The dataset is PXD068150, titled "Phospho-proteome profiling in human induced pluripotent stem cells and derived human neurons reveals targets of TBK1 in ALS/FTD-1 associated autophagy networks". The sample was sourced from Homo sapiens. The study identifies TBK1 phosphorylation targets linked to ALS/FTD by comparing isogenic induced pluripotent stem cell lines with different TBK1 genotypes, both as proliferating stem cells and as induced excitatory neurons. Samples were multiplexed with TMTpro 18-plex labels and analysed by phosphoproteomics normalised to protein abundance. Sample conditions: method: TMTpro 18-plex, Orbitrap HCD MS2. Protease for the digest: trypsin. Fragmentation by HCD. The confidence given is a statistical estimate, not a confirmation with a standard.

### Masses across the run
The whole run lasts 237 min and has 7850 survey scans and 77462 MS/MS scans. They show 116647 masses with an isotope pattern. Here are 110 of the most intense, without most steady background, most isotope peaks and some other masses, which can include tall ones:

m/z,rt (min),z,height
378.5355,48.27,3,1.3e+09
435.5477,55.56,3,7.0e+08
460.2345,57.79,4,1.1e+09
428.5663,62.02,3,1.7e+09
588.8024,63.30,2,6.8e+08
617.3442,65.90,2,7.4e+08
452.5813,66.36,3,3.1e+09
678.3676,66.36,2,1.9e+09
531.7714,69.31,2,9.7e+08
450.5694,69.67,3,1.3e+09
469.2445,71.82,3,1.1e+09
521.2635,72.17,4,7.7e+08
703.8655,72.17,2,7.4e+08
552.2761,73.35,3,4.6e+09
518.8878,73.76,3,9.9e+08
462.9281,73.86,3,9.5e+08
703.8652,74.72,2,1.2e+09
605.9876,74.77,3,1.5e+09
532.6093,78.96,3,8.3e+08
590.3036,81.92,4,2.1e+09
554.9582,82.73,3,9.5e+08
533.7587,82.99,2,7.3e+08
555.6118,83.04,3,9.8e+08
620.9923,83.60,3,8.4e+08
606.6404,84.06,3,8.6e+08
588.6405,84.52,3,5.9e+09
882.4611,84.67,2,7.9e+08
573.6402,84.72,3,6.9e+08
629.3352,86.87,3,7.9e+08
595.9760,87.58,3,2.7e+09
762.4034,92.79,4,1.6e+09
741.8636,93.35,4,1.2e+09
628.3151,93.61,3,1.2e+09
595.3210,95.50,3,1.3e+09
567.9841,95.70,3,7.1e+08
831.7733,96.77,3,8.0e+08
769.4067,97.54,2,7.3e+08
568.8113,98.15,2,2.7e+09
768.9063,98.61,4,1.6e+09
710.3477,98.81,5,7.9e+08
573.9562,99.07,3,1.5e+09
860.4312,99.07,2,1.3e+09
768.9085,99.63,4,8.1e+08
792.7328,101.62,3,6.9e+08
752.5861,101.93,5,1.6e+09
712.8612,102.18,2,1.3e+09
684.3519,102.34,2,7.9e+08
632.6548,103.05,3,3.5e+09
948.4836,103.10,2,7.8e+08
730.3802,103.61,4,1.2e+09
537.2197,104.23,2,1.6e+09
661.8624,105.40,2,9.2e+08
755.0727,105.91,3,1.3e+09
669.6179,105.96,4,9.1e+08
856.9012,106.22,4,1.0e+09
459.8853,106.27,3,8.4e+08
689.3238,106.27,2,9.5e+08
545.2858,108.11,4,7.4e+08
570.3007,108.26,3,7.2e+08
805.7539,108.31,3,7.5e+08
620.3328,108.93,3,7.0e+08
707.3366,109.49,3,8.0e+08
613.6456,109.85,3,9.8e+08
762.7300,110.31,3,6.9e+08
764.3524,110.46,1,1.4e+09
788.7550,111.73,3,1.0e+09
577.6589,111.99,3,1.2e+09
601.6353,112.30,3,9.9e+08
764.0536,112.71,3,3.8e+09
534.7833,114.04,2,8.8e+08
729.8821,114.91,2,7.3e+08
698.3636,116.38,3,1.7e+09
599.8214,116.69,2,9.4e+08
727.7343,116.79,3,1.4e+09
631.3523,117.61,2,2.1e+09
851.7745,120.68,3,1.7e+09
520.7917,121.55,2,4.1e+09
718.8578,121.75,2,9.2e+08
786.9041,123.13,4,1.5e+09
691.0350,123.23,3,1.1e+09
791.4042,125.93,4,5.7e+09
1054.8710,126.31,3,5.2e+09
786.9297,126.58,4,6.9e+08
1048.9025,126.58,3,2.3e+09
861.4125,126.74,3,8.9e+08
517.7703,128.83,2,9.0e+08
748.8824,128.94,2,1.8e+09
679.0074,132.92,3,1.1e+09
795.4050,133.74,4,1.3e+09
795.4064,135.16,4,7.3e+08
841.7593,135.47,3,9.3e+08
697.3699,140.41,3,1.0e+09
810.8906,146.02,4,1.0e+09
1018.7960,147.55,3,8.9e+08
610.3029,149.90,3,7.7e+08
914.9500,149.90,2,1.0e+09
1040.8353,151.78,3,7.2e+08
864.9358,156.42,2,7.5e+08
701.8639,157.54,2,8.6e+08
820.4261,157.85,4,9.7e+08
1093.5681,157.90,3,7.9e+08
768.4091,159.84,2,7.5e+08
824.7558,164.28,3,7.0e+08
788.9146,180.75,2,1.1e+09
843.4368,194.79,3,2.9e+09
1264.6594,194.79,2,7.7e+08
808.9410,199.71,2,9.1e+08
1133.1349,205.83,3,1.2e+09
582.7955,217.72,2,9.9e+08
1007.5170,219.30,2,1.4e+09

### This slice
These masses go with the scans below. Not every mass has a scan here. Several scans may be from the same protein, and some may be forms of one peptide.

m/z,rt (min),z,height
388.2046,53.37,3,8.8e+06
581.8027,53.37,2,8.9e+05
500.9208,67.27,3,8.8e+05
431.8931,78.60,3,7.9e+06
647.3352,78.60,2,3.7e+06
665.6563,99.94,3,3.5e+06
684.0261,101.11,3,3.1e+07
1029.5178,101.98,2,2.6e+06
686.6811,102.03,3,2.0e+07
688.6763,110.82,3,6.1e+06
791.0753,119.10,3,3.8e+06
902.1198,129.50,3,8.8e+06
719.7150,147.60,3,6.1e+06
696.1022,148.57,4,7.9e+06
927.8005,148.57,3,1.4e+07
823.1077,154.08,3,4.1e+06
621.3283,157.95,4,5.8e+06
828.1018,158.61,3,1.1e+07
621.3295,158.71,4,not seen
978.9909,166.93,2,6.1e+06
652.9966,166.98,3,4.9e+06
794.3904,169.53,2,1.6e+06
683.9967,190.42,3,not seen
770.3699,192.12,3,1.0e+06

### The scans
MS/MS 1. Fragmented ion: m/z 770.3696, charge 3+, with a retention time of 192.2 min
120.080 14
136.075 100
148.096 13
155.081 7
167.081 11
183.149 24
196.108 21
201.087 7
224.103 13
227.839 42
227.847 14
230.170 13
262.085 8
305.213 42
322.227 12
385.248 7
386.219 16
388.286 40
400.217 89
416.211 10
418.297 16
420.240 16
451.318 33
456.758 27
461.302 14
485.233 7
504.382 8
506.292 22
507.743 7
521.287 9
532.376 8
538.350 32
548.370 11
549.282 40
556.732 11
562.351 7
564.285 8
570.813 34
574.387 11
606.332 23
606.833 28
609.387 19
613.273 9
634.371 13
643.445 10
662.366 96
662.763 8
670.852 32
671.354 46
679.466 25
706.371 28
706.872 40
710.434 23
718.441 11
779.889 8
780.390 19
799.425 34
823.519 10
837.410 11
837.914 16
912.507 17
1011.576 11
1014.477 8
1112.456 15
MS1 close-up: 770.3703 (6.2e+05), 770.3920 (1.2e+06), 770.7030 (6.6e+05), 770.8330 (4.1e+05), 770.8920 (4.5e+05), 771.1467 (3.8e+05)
What each peak is:
ion	m/z
y1+	451.32
y2+	538.35
y3+	609.39
y4+	710.43
y5+	823.52
b1+	418.30
b7-H3PO4+	1112.46
imm. Y	136.08
whole tag	305.21
Peptide matches: {"(tmtpro)-INS(ph)DDS(ph)NLYLTASK(tmtpro)": "near certain"}
Protein: Ras-related protein Rab-34 (RAB34, Q9BZG1)

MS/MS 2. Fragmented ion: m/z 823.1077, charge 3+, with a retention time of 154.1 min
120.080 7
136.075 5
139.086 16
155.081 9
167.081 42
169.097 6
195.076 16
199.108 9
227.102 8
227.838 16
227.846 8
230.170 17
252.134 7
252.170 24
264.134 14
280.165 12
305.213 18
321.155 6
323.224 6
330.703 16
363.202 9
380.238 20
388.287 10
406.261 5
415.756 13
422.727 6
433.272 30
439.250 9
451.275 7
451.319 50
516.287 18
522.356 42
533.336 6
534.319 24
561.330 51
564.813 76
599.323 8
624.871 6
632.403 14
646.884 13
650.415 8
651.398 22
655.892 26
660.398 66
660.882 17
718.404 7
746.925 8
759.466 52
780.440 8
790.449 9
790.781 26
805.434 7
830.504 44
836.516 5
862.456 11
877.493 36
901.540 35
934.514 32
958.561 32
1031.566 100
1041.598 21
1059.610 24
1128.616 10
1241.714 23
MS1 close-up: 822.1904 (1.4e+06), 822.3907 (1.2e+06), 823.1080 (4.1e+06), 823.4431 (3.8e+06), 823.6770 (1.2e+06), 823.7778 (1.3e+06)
What each peak is:
ion	m/z
y1+	451.32
y2+	522.36
y3+	651.40
y4+	780.44
y5+	877.49
y5++	439.25
y6+	934.51
y7+	1031.57
y7++	516.29
y8+	1128.62
y8++	564.81
b1+	433.27
b2+	561.33
b3+	660.40
b4+	759.47
b5+	830.50
b6+	901.54
b7+	958.56
b8+	1059.61
y9-H3PO4++	599.32
b8-H2O+	1041.60
b10-H3PO4+	1241.71
a2+	533.34
a3+	632.40
precursor-H3PO4+++	790.45
int PG	155.08
int PE-CO	199.11
int PE	227.10
int PPG	252.13
whole tag	305.21
Peptide matches: {"(tmtpro)-QQVVAAGTLS(ph)PPGPEEAK(tmtpro)": "near certain"}
Protein: Inositol-trisphosphate 3-kinase B (ITPKB, P27987)

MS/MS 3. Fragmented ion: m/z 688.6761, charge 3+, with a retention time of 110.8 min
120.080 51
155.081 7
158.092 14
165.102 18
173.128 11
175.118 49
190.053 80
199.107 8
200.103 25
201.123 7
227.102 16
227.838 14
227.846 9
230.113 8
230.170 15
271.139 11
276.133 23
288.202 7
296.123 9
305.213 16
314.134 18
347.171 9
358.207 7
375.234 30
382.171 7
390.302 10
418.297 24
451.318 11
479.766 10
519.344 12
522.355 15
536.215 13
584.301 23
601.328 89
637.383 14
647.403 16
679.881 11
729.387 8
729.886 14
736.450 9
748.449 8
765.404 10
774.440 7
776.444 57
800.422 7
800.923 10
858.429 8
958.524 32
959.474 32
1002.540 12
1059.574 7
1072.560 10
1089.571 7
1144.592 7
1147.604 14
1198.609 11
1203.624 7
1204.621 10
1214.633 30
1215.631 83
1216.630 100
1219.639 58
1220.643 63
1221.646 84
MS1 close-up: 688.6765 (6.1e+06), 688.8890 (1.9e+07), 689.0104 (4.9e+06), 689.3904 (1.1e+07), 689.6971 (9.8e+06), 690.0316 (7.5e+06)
What each peak is:
ion	m/z
y1+	451.32
y2+	522.36
y3+	637.38
y4+	774.44
y6+	958.52
y6++	479.77
y7+	1059.57
y12++	729.39
y14++	800.42
b1+	190.05
b4+	536.22
imm. F	120.08
whole tag	305.21
y12++ M+1	729.89
y14++ M+1	800.92
Peptide matches: {"(ac)-M(ox)FQAAGAAQATPSHDAK(tmtpro)": "near certain"}
Protein: LIM domain-containing protein 2 (LIMD2, Q9BT23)
Apparently also in the isolation window: (tmtpro)-LTQEPESIR [z=2] - y1+ 175.12, y2+ 288.20, y3+ 375.23, b2+ 519.34, y5+ 601.33, b3+ 647.40, b4+ 776.44, y7+ 858.43, y8+ 959.47, b6+ 1002.54, b7+ 1089.57

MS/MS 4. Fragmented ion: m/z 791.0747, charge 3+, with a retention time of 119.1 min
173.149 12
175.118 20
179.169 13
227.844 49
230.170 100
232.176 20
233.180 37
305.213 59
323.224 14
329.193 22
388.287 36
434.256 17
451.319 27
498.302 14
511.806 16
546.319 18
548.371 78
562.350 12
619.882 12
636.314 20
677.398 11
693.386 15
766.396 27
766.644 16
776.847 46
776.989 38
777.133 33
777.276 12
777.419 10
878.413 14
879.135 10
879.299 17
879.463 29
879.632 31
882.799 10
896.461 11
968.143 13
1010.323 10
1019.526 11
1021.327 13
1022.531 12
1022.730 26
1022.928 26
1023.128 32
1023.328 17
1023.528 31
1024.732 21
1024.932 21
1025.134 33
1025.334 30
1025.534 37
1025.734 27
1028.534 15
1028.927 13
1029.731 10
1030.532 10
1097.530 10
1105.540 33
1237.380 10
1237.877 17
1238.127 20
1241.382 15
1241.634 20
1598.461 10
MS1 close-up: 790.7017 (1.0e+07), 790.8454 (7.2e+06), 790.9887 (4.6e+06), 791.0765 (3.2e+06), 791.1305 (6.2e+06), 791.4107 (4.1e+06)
What each peak is:
ion	m/z
y1+	175.12
y3+	329.19
y6++	511.81
b3+	636.31
b5+	878.41
whole tag	305.21
Peptide matches: {"(tmtpro)-SEDQNIQDDFK(tmtpro)NPGR": "very likely"}
Protein: Zinc finger protein 670 (ZNF670, Q9BS34)

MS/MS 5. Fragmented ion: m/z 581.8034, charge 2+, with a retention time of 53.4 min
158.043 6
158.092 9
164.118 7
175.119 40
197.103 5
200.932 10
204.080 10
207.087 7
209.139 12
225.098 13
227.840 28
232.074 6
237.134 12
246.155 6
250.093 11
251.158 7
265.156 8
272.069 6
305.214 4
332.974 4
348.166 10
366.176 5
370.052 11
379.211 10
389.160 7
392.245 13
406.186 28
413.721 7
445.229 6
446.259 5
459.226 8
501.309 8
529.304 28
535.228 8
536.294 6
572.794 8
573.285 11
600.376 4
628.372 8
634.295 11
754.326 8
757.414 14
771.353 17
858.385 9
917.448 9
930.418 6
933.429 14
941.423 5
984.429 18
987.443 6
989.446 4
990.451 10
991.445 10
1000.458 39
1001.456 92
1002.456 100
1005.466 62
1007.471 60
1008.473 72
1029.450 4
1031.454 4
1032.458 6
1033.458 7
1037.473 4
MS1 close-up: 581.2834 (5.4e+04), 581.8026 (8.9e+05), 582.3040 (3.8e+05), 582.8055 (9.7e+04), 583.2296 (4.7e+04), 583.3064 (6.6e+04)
What each peak is:
ion	m/z
y1+	175.12
y2+	246.16
y3+	406.19
y4+	535.23
y5+	634.30
y6+	771.35
b1+	392.25
b2+	529.30
b3+	628.37
b4+	757.41
b4++	379.21
b5+	917.45
b5++	459.23
y1-NH3+	158.09
y3-NH3+	389.16
y6-NH3+	754.33
a2+	501.31
a3+	600.38
precursor-H2O++	572.79
precursor-NH3++	573.29
int HVE-H2O	348.17
int HVE	366.18
whole tag	305.21
Peptide matches: {"(tmtpro)-SHVEC(cam)AR": "near certain"}
Protein: WD40 repeat-containing protein SMU1 (SMU1, Q2TAY7)

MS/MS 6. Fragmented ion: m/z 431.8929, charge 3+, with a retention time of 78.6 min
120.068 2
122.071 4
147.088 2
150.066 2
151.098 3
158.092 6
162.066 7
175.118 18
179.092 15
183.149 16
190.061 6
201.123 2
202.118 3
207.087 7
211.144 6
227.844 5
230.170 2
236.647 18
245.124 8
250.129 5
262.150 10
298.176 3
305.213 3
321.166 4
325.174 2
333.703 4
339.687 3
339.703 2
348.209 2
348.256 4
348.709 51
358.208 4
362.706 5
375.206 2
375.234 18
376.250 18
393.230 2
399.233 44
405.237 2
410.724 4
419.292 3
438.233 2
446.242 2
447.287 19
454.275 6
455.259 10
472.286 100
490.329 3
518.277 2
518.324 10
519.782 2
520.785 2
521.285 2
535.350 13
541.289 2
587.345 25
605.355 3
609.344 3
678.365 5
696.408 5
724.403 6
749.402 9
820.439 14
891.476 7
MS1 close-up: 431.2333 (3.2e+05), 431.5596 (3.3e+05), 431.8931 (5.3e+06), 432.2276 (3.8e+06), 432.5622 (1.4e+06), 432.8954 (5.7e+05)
What each peak is:
ion	m/z
y1+	175.12
y2+	262.15
y3+	375.23
y4+	472.29
y4++	236.65
y5+	609.34
b1+	376.25
b2+	447.29
b3+	518.32
y1-NH3+	158.09
y2-NH3+	245.12
y3-NH3+	358.21
y4-H2O+	454.28
y4-NH3+	455.26
y6-H3PO4+	678.37
y6-H3PO4++	339.69
y7-H3PO4+	749.40
y7-H3PO4++	375.21
y8-H3PO4+	820.44
y8-H3PO4++	410.72
b4-H3PO4+	587.35
b5-H3PO4+	724.40
b5-H3PO4++	362.71
a1+	348.26
a2+	419.29
a3+	490.33
precursor-H3PO4+++	399.23
int PL-CO	183.15
int LS	201.12
int PL	211.14
int PLS	298.18
whole tag	305.21
Peptide matches: {"(tmtpro)-AAAS(ph)HPLSR": "near certain"}
Protein: Rho GTPase-activating protein 28 (ARHGAP28, Q9P2N2)

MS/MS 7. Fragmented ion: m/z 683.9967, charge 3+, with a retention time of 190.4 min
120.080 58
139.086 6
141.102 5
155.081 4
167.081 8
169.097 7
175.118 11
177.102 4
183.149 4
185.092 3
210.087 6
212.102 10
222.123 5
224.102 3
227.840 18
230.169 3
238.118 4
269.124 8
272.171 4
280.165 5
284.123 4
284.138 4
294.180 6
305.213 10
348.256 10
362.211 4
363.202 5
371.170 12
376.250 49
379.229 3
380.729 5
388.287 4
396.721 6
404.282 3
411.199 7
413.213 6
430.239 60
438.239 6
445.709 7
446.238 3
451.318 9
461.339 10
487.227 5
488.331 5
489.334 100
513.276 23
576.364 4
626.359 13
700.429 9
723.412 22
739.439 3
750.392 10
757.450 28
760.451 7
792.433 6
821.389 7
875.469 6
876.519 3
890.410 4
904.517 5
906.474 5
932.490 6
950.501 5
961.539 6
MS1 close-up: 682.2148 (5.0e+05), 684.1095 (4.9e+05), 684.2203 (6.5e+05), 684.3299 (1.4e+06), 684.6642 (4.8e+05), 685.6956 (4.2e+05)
What each peak is:
ion	m/z
y1+	175.12
y4+	430.24
y7+	821.39
y7++	411.20
b1+	376.25
b2+	489.33
b4+	700.43
b5+	757.45
b6+	904.52
b7+	961.54
y4-NH3+	413.21
y5-H3PO4+	513.28
y6-H3PO4+	626.36
y7-H3PO4+	723.41
y7-H3PO4++	362.21
y8-H3PO4+	890.41
y8-H3PO4++	445.71
b5-H2O+	739.44
a1+	348.26
a2+	461.34
a6+	876.52
int PS-H2O	167.08
int PS	185.09
int PN	212.10
int PNG	269.12
imm. F	120.08
whole tag	305.21
Peptide matches: {"(tmtpro)-AIPNGFGTS(ph)PLT(ph)PSAR": "near certain"}
Protein: Nuclear distribution protein nudE-like 1 (NDEL1, Q9GZM8)

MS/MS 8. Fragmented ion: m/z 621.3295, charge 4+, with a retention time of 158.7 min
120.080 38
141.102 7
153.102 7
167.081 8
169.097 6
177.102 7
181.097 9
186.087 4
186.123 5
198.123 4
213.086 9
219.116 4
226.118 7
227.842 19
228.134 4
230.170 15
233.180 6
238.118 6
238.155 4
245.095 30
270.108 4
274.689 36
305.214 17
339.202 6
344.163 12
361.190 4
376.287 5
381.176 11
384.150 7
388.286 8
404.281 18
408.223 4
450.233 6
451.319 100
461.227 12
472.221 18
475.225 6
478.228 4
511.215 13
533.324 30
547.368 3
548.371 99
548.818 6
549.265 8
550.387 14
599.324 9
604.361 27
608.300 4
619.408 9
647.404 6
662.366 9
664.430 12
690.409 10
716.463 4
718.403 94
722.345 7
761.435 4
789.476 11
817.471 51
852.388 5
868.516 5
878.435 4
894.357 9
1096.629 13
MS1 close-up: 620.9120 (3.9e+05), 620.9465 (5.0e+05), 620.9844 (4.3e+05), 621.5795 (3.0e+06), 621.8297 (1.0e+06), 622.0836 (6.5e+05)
What each peak is:
ion	m/z
y1+	451.32
y2+	548.37
y2++	274.69
y3+	619.41
y4+	716.46
b1+	404.28
b2+	533.32
b3+	604.36
b4+	718.40
b5+	817.47
y8-H3PO4+	1096.63
y8-H3PO4++	548.82
a1+	376.29
a4+	690.41
a5+	789.48
int PA-CO	141.10
int PA	169.10
int AN	186.09
int QP-CO	198.12
int PD	213.09
int QP	226.12
int VQ	228.13
int PM(ox)	245.10
int VPM(ox)	344.16
int PM(ox)VQ	472.22
whole tag	305.21
Peptide matches: {"(tmtpro)-VEANVPM(ox)VQPDVS(ph)PAPK(tmtpro)": "near certain"}
Protein: NHS-like protein 1 (NHSL1, Q5SYE7)

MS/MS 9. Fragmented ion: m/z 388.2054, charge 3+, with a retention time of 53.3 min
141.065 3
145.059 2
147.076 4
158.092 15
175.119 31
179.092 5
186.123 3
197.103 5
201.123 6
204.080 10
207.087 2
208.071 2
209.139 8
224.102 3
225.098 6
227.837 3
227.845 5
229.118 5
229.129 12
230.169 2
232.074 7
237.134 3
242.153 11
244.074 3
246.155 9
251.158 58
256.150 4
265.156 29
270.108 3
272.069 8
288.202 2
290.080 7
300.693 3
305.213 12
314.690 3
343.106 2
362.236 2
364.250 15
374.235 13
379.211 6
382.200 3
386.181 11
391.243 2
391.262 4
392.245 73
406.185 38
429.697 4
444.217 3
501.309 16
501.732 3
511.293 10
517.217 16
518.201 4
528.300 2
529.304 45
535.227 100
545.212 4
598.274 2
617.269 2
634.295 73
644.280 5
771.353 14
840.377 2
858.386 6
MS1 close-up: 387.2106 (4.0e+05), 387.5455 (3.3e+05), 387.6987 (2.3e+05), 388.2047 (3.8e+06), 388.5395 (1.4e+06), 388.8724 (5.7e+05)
The same neutral mass as scan 5, at another charge and at about the same time. Recurring here: that scan's b2+, b4++, y1+, y2+, y3+, y4+, y5+ and y6+.
What each peak is:
ion	m/z
y1+	175.12
y2+	246.16
y3+	406.19
y4+	535.23
y5+	634.30
y6+	771.35
y6++	386.18
b1+	392.25
b2+	529.30
b2++	265.16
b3++	314.69
b4++	379.21
y1-NH3+	158.09
y2-NH3+	229.13
y4-H2O+	517.22
y4-NH3+	518.20
y5-NH3+	617.27
b2-H2O+	511.29
b2-H2O++	256.15
a1+	364.25
a2+	501.31
precursor-H2O+++	382.20
int VE-CO	201.12
int C(cam)A-CO	204.08
int HV-CO	209.14
int VE	229.12
int C(cam)A	232.07
int HV	237.13
int EC(cam)-H2O	272.07
int EC(cam)	290.08
whole tag	305.21
Peptide matches: {"(tmtpro)-SHVEC(cam)AR": "very likely"}
Protein: WD40 repeat-containing protein SMU1 (SMU1, Q2TAY7)

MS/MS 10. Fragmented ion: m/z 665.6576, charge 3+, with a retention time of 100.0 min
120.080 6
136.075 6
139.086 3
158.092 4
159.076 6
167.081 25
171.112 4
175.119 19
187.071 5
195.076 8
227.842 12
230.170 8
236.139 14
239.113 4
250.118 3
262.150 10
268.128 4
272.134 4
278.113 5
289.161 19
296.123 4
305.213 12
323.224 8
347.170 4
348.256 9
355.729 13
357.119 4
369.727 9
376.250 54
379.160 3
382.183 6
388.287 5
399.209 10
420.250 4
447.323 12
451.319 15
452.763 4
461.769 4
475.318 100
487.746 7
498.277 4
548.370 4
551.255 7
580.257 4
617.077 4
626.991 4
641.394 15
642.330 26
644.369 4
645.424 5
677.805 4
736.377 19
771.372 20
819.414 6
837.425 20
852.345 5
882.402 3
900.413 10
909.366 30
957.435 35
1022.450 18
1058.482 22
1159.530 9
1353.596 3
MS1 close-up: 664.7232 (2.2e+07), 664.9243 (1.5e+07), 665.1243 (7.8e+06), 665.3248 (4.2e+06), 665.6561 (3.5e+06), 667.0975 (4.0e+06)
What each peak is:
ion	m/z
y1+	175.12
y2+	262.15
y3+	399.21
y4+	498.28
y6+	642.33
y7+	771.37
y8+	900.41
y9+	957.44
y10+	1058.48
y11+	1159.53
b1+	376.25
b2+	475.32
y1-NH3+	158.09
y3-NH3+	382.18
y8-H2O+	882.40
b4-H3PO4+	641.39
a1+	348.26
a2+	447.32
int TG	159.08
int GE	187.07
whole tag	305.21
Peptide matches: {"(tmtpro)-AVPS(ph)PTTGEEGSVHSR": "near certain"}
Protein: NHS-like protein 1 (NHSL1, Q5SYE7)

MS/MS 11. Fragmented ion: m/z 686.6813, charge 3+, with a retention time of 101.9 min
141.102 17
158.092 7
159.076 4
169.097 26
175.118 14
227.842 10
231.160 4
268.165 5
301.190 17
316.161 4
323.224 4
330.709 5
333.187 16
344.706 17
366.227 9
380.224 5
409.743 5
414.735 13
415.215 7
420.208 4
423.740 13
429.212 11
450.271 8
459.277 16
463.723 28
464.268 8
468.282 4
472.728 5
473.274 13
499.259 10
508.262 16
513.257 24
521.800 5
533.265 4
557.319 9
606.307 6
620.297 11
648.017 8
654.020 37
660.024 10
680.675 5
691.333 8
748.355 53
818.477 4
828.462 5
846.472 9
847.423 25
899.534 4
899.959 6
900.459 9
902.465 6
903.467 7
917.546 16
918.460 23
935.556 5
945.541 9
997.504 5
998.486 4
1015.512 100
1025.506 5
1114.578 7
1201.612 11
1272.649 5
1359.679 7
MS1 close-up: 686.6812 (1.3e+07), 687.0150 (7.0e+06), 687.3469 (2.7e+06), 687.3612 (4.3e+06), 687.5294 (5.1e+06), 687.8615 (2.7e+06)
What each peak is:
ion	m/z
y1+	175.12
y3+	333.19
y5+	533.27
y6+	620.30
y7+	691.33
y8+	748.36
y9+	847.42
y10+	918.46
y11+	1015.51
y11++	508.26
y12+	1114.58
y13+	1201.61
y14+	1272.65
y15+	1359.68
b1++	231.16
b5++	429.21
b6++	472.73
b9++	606.31
y1-NH3+	158.09
y3-NH3+	316.16
y11-H2O+	997.50
y11-NH3+	998.49
y11-H2O++	499.26
b3-H3PO4++	301.19
b4-H3PO4++	344.71
b5-H3PO4++	380.22
b5-H2O++	420.21
b6-H3PO4+	846.47
b6-H3PO4++	423.74
b6-H2O++	463.72
b7-H3PO4+	945.54
b7-H2O+	1025.51
b7-H3PO4++	473.27
b7-H2O++	513.26
b8-H3PO4++	521.80
b9-H3PO4++	557.32
precursor-H3PO4+++	654.02
precursor-H2O+++	680.68
int PA-CO	141.10
int SA	159.08
int PA	169.10
int VPA	268.17
Peptide matches: {"(tmtpro)-RAS(ph)SASVPAVGASAEGTR": "very likely"}
Protein: Pantothenate kinase 2, mitochondrial (PANK2, Q9BZ23)

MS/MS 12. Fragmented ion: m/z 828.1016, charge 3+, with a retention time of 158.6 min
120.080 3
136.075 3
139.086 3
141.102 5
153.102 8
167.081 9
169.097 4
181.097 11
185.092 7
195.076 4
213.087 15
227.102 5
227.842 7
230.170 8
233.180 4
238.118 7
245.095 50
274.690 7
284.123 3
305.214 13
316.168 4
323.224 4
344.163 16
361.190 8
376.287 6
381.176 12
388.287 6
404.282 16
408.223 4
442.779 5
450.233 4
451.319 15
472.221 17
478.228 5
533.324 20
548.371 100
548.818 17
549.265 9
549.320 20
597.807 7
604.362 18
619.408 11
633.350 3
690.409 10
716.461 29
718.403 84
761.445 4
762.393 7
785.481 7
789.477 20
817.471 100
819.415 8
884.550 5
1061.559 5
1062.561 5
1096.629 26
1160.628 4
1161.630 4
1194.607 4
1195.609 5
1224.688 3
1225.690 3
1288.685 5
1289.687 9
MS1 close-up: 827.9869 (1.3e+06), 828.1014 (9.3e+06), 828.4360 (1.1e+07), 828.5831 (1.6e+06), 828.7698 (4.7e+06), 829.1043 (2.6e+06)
Same neutral mass as scan 8, in a different charge state and at about the same time. Recurring here: that scan's b3+, b4+, b5+, y1+, y2+, y2++, y3+ and y4+.
What each peak is:
ion	m/z
y1+	451.32
y2+	548.37
y2++	274.69
y3+	619.41
y4+	716.46
y8+	1194.61
y8++	597.81
b1+	404.28
b2+	533.32
b3+	604.36
b4+	718.40
b5+	817.47
b7+	1061.56
b8+	1160.63
b9+	1288.69
y5-H3PO4+	785.48
y6-H3PO4+	884.55
y6-H3PO4++	442.78
y8-H3PO4+	1096.63
y8-H3PO4++	548.82
y9-H3PO4+	1224.69
a1+	376.29
a4+	690.41
a5+	789.48
int PA-CO	141.10
int PA	169.10
int PD-CO	185.09
int PD	213.09
int PM(ox)	245.10
int VPM(ox)	344.16
int PM(ox)VQ	472.22
whole tag	305.21
y8-H3PO4++ M+1	549.32
b7+ M+1	1062.56
b8+ M+1	1161.63
y8+ M+1	1195.61
y9-H3PO4+ M+1	1225.69
Peptide matches: {"(tmtpro)-VEANVPM(ox)VQPDVS(ph)PAPK(tmtpro)": "near certain"}
Protein: NHS-like protein 1 (NHSL1, Q5SYE7)

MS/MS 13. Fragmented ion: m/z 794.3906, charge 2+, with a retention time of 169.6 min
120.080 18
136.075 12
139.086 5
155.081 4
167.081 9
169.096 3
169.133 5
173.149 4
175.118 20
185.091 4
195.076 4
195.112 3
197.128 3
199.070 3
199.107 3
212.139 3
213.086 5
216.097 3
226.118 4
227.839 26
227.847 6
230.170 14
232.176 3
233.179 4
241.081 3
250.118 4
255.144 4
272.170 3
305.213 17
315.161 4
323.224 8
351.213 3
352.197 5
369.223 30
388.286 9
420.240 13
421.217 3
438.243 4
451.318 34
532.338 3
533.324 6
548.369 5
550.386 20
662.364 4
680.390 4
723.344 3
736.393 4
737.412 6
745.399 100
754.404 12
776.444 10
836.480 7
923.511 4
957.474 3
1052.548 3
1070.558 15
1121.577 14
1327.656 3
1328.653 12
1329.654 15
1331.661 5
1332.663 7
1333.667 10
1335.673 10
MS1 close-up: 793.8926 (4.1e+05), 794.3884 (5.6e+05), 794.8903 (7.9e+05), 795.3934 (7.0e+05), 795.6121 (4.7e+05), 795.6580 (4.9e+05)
What each peak is:
ion	m/z
y1+	175.12
y2+	272.17
y3+	369.22
b1+	420.24
b2+	533.32
b3+	680.39
b4+	737.41
b5+	836.48
b6+	923.51
b7+	1052.55
y2-NH3+	255.14
y3-H2O+	351.21
y3-NH3+	352.20
y4-H3PO4+	438.24
y9-H3PO4+	957.47
y10-H3PO4+	1070.56
b8-H3PO4+	1121.58
precursor-H3PO4++	745.40
int PP	195.11
imm. F	120.08
whole tag	305.21
Peptide matches: {"(tmtpro)-DIFGVSES(ph)PPR": "near certain"}
Protein: Rho GTPase-activating protein 28 (ARHGAP28, Q9P2N2)

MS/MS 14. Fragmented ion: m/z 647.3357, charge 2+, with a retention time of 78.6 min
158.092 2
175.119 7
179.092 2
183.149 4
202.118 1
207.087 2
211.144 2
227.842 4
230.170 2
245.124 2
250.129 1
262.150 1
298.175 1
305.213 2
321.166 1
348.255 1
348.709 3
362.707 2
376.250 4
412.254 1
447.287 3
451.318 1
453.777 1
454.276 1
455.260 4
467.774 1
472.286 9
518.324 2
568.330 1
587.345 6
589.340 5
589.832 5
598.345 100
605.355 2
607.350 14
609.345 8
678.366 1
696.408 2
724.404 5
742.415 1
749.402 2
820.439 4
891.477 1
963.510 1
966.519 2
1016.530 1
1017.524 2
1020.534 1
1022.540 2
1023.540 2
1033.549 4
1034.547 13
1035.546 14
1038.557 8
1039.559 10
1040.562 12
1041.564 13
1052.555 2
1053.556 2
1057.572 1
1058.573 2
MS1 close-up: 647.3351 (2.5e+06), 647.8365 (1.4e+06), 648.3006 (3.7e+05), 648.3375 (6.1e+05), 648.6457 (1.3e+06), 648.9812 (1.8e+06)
Same neutral mass as scan 6, at another charge and at about the same time. Shared peaks include that scan's b1+, b2+, b3+, y1+, y2+, y4+ and y5+.
What each peak is:
ion	m/z
y1+	175.12
y2+	262.15
y4+	472.29
y5+	609.35
b1+	376.25
b2+	447.29
b3+	518.32
y1-NH3+	158.09
y2-NH3+	245.12
y4-H2O+	454.28
y4-NH3+	455.26
y6-H3PO4+	678.37
y7-H3PO4+	749.40
y8-H3PO4+	820.44
b4-H3PO4+	587.35
b5-H3PO4+	724.40
b5-H3PO4++	362.71
b7-H3PO4++	467.77
a1+	348.26
precursor-H3PO4++	598.35
int PL-CO	183.15
int PL	211.14
int PLS	298.18
whole tag	305.21
Peptide matches: {"(tmtpro)-AAAS(ph)HPLSR": "near certain"}
Protein: Rho GTPase-activating protein 28 (ARHGAP28, Q9P2N2)

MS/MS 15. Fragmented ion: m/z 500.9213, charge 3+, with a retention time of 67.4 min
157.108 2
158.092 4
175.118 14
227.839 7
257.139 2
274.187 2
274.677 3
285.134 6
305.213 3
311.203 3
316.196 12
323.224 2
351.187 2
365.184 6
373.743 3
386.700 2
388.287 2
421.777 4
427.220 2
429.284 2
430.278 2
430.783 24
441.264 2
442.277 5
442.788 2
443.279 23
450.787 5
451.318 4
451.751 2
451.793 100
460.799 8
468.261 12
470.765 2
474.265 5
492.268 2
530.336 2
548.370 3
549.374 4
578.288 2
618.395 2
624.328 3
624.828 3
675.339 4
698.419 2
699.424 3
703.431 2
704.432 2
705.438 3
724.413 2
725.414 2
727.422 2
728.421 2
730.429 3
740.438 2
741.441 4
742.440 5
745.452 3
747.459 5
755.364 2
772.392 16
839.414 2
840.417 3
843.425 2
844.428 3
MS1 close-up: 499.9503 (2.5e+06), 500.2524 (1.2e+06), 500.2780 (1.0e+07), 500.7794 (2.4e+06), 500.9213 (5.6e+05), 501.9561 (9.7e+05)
What each peak is:
ion	m/z
y1+	175.12
y6+	578.29
y7+	675.34
y8+	772.39
y8++	386.70
b2++	274.68
b3++	365.18
y1-H2O+	157.11
y1-NH3+	158.09
y8-NH3+	755.36
b2-H2O+	530.34
b3-H3PO4++	316.20
precursor-H3PO4+++	468.26
whole tag	305.21
Peptide matches: {"(tmtpro)-SRT(ph)PPSAASSR": "likely", "(tmtpro)-S(ph)RTPPSAASSR": "long shot"}
Positional isomers that this scan does not fully resolve.
Protein: NHS-like protein 1 (NHSL1, Q5SYE7)

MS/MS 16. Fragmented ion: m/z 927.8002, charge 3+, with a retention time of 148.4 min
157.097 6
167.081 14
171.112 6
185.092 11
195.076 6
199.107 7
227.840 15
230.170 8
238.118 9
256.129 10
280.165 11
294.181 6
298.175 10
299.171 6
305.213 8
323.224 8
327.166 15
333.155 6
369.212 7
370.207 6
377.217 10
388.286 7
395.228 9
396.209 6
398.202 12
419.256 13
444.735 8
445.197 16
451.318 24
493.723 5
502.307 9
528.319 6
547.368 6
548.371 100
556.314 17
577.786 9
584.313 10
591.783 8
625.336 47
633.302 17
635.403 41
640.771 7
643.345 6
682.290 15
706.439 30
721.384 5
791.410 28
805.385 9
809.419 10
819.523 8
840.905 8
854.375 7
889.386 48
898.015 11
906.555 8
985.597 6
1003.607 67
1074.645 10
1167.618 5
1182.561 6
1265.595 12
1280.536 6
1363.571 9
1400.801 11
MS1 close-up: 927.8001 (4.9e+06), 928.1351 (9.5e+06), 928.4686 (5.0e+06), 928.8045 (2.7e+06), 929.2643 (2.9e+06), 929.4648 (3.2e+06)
What each peak is:
ion	m/z
y1+	451.32
y2+	548.37
y3+	635.40
y4+	706.44
y5+	819.52
y6+	906.56
y7+	1003.61
y7++	502.31
y8+	1074.65
y12+	1400.80
y16++	898.02
b1+	419.26
b2+	556.31
b8+	1280.54
b8++	640.77
b13++	854.38
y7-H2O+	985.60
b3-H3PO4+	625.34
b5-H3PO4+	889.39
b5-H3PO4++	445.20
b6-H3PO4++	493.72
b8-H3PO4+	1182.56
b8-H3PO4++	591.78
b9-H2O+	1363.57
b9-H2O++	682.29
b13-H3PO4++	805.39
b14-H3PO4++	840.91
a2+	528.32
int PS-CO	157.10
int PS-H2O	167.08
int TP-CO	171.11
int PS	185.09
int TP	199.11
int PTG-H2O	238.12
int PTG	256.13
int PVT-H2O	280.17
int PPV	294.18
int PVT	298.18
int PTGA	327.17
int APSL	369.21
int PPVT	395.23
int PTGAA	398.20
whole tag	305.21
Peptide matches: {"(tmtpro)-NHS(ph)PS(ph)PPVTPTGAAPSLASPK(tmtpro)": "near certain"}
Protein: NHS-like protein 1 (NHSL1, Q5SYE7)

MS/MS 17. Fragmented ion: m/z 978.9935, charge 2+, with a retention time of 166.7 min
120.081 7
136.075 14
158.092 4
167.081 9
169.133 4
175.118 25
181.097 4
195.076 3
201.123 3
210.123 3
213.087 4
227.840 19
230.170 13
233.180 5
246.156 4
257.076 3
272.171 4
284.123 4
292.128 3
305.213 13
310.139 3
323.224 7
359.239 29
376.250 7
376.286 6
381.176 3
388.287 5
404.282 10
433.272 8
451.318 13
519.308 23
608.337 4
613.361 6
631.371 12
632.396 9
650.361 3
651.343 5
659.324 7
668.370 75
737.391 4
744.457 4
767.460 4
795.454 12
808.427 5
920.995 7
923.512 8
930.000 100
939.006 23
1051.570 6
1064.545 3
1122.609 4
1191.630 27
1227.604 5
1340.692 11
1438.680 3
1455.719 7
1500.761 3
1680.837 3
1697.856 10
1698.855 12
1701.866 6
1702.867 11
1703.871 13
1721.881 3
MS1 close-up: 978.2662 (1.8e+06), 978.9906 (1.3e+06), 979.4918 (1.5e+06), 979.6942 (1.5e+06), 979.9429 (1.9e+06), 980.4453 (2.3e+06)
What each peak is:
ion	m/z
y1+	175.12
y3+	359.24
y6+	668.37
y12+	1438.68
b1+	404.28
b2+	519.31
b3+	632.40
b4+	795.45
b5+	923.51
b6+	1051.57
b7+	1122.61
y1-NH3+	158.09
y6-H2O+	650.36
y6-NH3+	651.34
y7-H3PO4+	737.39
y8-H3PO4+	808.43
y10-H3PO4+	1064.55
y11-H3PO4+	1227.60
y12-H3PO4+	1340.69
y13-H3PO4+	1455.72
b8-H3PO4+	1191.63
b11-H3PO4+	1500.76
a1+	376.29
a4+	767.46
precursor-H3PO4++	930.00
int PD	213.09
int PDA	284.12
int YQ	292.13
int PPD	310.14
int PPDA	381.18
imm. Y	136.08
whole tag	305.21
Peptide matches: {"(tmtpro)-VDLYQQAS(ph)PPDALR": "near certain"}
Protein: Protein PRRC2A (PRRC2A, P48634)

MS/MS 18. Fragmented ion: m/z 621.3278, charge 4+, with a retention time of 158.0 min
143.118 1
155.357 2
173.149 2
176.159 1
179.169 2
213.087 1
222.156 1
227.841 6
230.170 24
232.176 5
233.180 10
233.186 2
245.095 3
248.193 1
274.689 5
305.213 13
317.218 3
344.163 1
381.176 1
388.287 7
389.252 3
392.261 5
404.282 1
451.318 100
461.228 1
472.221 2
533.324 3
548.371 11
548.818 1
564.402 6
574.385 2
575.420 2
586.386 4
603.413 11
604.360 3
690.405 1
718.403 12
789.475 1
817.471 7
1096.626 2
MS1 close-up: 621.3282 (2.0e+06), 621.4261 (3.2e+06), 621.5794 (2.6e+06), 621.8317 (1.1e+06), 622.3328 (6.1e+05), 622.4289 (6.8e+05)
Same neutral mass as scan 12, at another charge. The peaks in common include that scan's b1+, b2+, b3+, b4+, b5+, y1+, y2+ and y2++.
What each peak is:
ion	m/z
y1+	451.32
y2+	548.37
y2++	274.69
b1+	404.28
b2+	533.32
b3+	604.36
b4+	718.40
b5+	817.47
y8-H3PO4+	1096.63
y8-H3PO4++	548.82
a4+	690.41
a5+	789.48
int PD	213.09
int PM(ox)	245.10
int VPM(ox)	344.16
int PM(ox)VQ	472.22
whole tag	305.21
Peptide matches: {"(tmtpro)-VEANVPM(ox)VQPDVS(ph)PAPK(tmtpro)": "near certain"}
Protein: NHS-like protein 1 (NHSL1, Q5SYE7)

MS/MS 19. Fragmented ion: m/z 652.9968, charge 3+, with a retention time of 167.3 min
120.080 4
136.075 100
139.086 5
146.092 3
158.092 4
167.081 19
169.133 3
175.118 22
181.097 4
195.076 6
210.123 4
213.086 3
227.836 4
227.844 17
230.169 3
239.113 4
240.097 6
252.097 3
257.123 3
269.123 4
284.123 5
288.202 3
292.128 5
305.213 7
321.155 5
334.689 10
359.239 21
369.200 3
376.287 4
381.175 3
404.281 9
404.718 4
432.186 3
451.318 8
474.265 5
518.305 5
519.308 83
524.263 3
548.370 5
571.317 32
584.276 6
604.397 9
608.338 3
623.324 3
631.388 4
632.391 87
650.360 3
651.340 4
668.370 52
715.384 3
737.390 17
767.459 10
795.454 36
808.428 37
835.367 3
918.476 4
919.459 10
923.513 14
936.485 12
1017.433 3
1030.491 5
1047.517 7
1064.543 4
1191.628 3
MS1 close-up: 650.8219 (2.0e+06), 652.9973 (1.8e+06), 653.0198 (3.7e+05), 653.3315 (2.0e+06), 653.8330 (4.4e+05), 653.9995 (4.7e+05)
Same neutral mass as scan 17, in a different charge state. Recurring here: that scan's b1+, b2+, b3+, b4+, b5+, y1+, y3+ and y6+.
What each peak is:
ion	m/z
y1+	175.12
y2+	288.20
y3+	359.24
y4+	474.27
y5+	571.32
y6+	668.37
y6++	334.69
y7+	835.37
b1+	404.28
b2+	519.31
b3+	632.39
b4+	795.45
b5+	923.51
y1-NH3+	158.09
y6-H2O+	650.36
y6-NH3+	651.34
y7-H3PO4+	737.39
y7-H3PO4++	369.20
y8-H3PO4+	808.43
y8-H3PO4++	404.72
y9-H3PO4+	936.49
y9-NH3+	1017.43
y10-H3PO4+	1064.54
b8-H3PO4+	1191.63
a1+	376.29
a3+	604.40
a4+	767.46
int PD	213.09
int QQ	257.12
int PDA	284.12
int YQ	292.13
int PPDA	381.18
imm. Y	136.08
whole tag	305.21
Peptide matches: {"(tmtpro)-VDLYQQAS(ph)PPDALR": "near certain"}
Protein: Protein PRRC2A (PRRC2A, P48634)

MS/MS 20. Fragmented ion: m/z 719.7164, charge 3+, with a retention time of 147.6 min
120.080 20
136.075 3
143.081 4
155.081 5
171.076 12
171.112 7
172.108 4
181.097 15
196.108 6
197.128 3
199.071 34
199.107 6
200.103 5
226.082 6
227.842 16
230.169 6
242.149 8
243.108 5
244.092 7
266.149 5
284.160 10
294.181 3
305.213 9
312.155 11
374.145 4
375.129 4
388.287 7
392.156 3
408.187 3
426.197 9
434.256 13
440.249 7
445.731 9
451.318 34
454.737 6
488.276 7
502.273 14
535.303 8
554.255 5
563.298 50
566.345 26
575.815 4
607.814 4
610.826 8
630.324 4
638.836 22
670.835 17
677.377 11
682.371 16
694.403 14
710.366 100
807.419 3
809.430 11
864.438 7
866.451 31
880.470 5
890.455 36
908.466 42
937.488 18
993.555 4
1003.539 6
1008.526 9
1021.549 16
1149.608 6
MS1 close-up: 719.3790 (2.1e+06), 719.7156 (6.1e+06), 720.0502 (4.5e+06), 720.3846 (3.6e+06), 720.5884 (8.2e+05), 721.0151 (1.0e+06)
What each peak is:
ion	m/z
y1+	451.32
y2+	566.35
y3+	694.40
y4+	809.43
y5+	866.45
y6+	937.49
y7+	1008.53
b1+	434.26
b2+	563.30
b3+	710.37
b4+	807.42
b5+	908.47
b6+	1021.55
b7+	1149.61
y3-NH3+	677.38
b5-H2O+	890.46
b6-H2O+	1003.54
a2+	535.30
a3+	682.37
a5+	880.47
a6+	993.56
int AA	143.08
int PT-CO	171.11
int QA-CO	172.11
int PT-H2O	181.10
int PT	199.11
int QA	200.10
int LQ	242.15
int DQ	244.09
int PTLQ	440.25
imm. F	120.08
whole tag	305.21
Peptide matches: {"(tmtpro)-EEFPTLQAAGDQDK(tmtpro)": "near certain"}
Protein: Protein PRRC2A (PRRC2A, P48634)

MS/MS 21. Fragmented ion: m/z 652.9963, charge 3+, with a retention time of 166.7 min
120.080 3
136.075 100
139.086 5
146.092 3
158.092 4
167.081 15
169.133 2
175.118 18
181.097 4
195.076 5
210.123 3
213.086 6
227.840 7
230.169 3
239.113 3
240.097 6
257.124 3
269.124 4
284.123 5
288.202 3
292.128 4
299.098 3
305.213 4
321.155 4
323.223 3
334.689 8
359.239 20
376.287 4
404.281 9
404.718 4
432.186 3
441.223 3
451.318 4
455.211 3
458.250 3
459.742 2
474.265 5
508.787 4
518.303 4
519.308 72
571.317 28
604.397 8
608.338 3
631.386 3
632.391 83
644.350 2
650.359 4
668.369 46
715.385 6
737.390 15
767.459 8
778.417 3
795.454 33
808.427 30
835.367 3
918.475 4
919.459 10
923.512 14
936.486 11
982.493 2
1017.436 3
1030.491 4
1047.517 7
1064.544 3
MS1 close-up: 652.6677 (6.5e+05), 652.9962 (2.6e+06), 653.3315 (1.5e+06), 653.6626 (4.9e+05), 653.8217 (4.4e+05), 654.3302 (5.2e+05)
Same precursor as scan 19. Shared peaks include scan 19's y1+, y2+, y3+, y4+, y5+, y6+, y6++ and y7+.
What each peak is:
ion	m/z
y1+	175.12
y2+	288.20
y3+	359.24
y4+	474.27
y5+	571.32
y6+	668.37
y6++	334.69
y7+	835.37
b1+	404.28
b2+	519.31
b3+	632.39
b4+	795.45
b5+	923.51
y1-NH3+	158.09
y6-H2O+	650.36
y7-H3PO4+	737.39
y8-H3PO4+	808.43
y8-H3PO4++	404.72
y9-H3PO4+	936.49
y9-NH3+	1017.44
y10-H3PO4+	1064.54
a1+	376.29
a3+	604.40
a4+	767.46
int PD	213.09
int QQ	257.12
int PDA	284.12
int YQ	292.13
imm. Y	136.08
whole tag	305.21
Peptide matches: {"(tmtpro)-VDLYQQAS(ph)PPDALR": "near certain"}
Protein: Protein PRRC2A (PRRC2A, P48634)

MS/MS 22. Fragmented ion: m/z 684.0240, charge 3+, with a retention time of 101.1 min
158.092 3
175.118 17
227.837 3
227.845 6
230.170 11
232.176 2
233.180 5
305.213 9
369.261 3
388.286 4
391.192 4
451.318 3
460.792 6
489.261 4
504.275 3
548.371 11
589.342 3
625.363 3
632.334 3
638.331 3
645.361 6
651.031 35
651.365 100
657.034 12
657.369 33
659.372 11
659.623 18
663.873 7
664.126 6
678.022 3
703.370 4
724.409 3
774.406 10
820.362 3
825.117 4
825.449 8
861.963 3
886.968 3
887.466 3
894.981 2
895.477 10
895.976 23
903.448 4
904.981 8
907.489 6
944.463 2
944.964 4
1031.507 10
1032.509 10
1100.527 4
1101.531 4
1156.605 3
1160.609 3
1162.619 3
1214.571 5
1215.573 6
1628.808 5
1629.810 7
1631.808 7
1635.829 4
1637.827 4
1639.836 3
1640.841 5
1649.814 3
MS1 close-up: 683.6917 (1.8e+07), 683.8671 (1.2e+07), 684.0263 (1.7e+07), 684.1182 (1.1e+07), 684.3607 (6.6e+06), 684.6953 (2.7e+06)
What each peak is:
ion	m/z
y1+	175.12
y3+	391.19
y4+	504.28
y5+	632.33
y6+	703.37
y7+	774.41
y8+	903.45
y10+	1031.51
b1++	369.26
b6++	638.33
y1-NH3+	158.09
y11-H3PO4+	1100.53
y12-H3PO4+	1214.57
b3-H3PO4++	460.79
b6-H3PO4++	589.34
b9-H3PO4++	724.41
precursor-H3PO4+++	651.03
whole tag	305.21
precursor-H3PO4+++ M+1	651.37
y10+ M+1	1032.51
y11-H3PO4+ M+1	1101.53
y12-H3PO4+ M+1	1215.57
Peptide matches: {"(tmtpro)-K(tmtpro)NS(ph)GAEAAQLSER as its M+1 isotope": "near certain"}
Protein: NHS-like protein 1 (NHSL1, Q5SYE7)

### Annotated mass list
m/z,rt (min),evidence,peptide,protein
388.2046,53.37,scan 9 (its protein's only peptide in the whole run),(tmtpro)-SHVEC(cam)AR,SMU1 (rests on one peptide)
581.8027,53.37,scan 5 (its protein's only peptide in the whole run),(tmtpro)-SHVEC(cam)AR,SMU1 (rests on one peptide)
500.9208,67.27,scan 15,(tmtpro)-SRT(ph)PPSAASSR (site uncertain),NHSL1
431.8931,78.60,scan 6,(tmtpro)-AAAS(ph)HPLSR,ARHGAP28
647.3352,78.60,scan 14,(tmtpro)-AAAS(ph)HPLSR,ARHGAP28
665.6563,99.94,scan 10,(tmtpro)-AVPS(ph)PTTGEEGSVHSR,NHSL1
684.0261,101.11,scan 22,(tmtpro)-K(tmtpro)NS(ph)GAEAAQLSER as its M+1 isotope,NHSL1
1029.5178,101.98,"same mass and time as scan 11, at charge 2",(tmtpro)-RAS(ph)SASVPAVGASAEGTR,PANK2
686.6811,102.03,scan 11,(tmtpro)-RAS(ph)SASVPAVGASAEGTR,PANK2
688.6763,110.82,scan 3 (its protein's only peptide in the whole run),(ac)-M(ox)FQAAGAAQATPSHDAK(tmtpro),LIMD2 (rests on one peptide)
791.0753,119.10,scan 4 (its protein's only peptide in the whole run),(tmtpro)-SEDQNIQDDFK(tmtpro)NPGR,ZNF670 (rests on one peptide)
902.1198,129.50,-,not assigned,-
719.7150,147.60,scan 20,(tmtpro)-EEFPTLQAAGDQDK(tmtpro),PRRC2A
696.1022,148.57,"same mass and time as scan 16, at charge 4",(tmtpro)-NHS(ph)PS(ph)PPVTPTGAAPSLASPK(tmtpro),NHSL1
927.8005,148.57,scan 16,(tmtpro)-NHS(ph)PS(ph)PPVTPTGAAPSLASPK(tmtpro),NHSL1
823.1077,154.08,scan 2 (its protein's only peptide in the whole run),(tmtpro)-QQVVAAGTLS(ph)PPGPEEAK(tmtpro),ITPKB (rests on one peptide)
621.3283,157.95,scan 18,(tmtpro)-VEANVPM(ox)VQPDVS(ph)PAPK(tmtpro),NHSL1
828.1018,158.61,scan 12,(tmtpro)-VEANVPM(ox)VQPDVS(ph)PAPK(tmtpro),NHSL1
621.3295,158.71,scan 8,(tmtpro)-VEANVPM(ox)VQPDVS(ph)PAPK(tmtpro),NHSL1
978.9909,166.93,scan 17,(tmtpro)-VDLYQQAS(ph)PPDALR,PRRC2A
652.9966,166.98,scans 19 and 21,(tmtpro)-VDLYQQAS(ph)PPDALR,PRRC2A
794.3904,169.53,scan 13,(tmtpro)-DIFGVSES(ph)PPR,ARHGAP28
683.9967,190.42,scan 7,(tmtpro)-AIPNGFGTS(ph)PLT(ph)PSAR,NDEL1
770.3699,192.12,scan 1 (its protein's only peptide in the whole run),(tmtpro)-INS(ph)DDS(ph)NLYLTASK(tmtpro),RAB34 (rests on one peptide)

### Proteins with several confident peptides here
- Scans 6, 13 and 14: 2 peptides of Rho GTPase-activating protein 28 (ARHGAP28, Q9P2N2). These scans cover residues 33-41 and 173-183 of its 729 residues.
- Scans 8, 10, 12, 15, 16, 18 and 22: 5 peptides of NHS-like protein 1 (NHSL1, Q5SYE7). These scans cover residues 1087-1099, 1230-1245, 1280-1296, 1384-1404 and 1504-1514 of its 1610 residues.
- Scans 17, 19, 20 and 21: 2 peptides of Protein PRRC2A (PRRC2A, P48634). These scans cover residues 168-181 and 2106-2119 of its 2157 residues.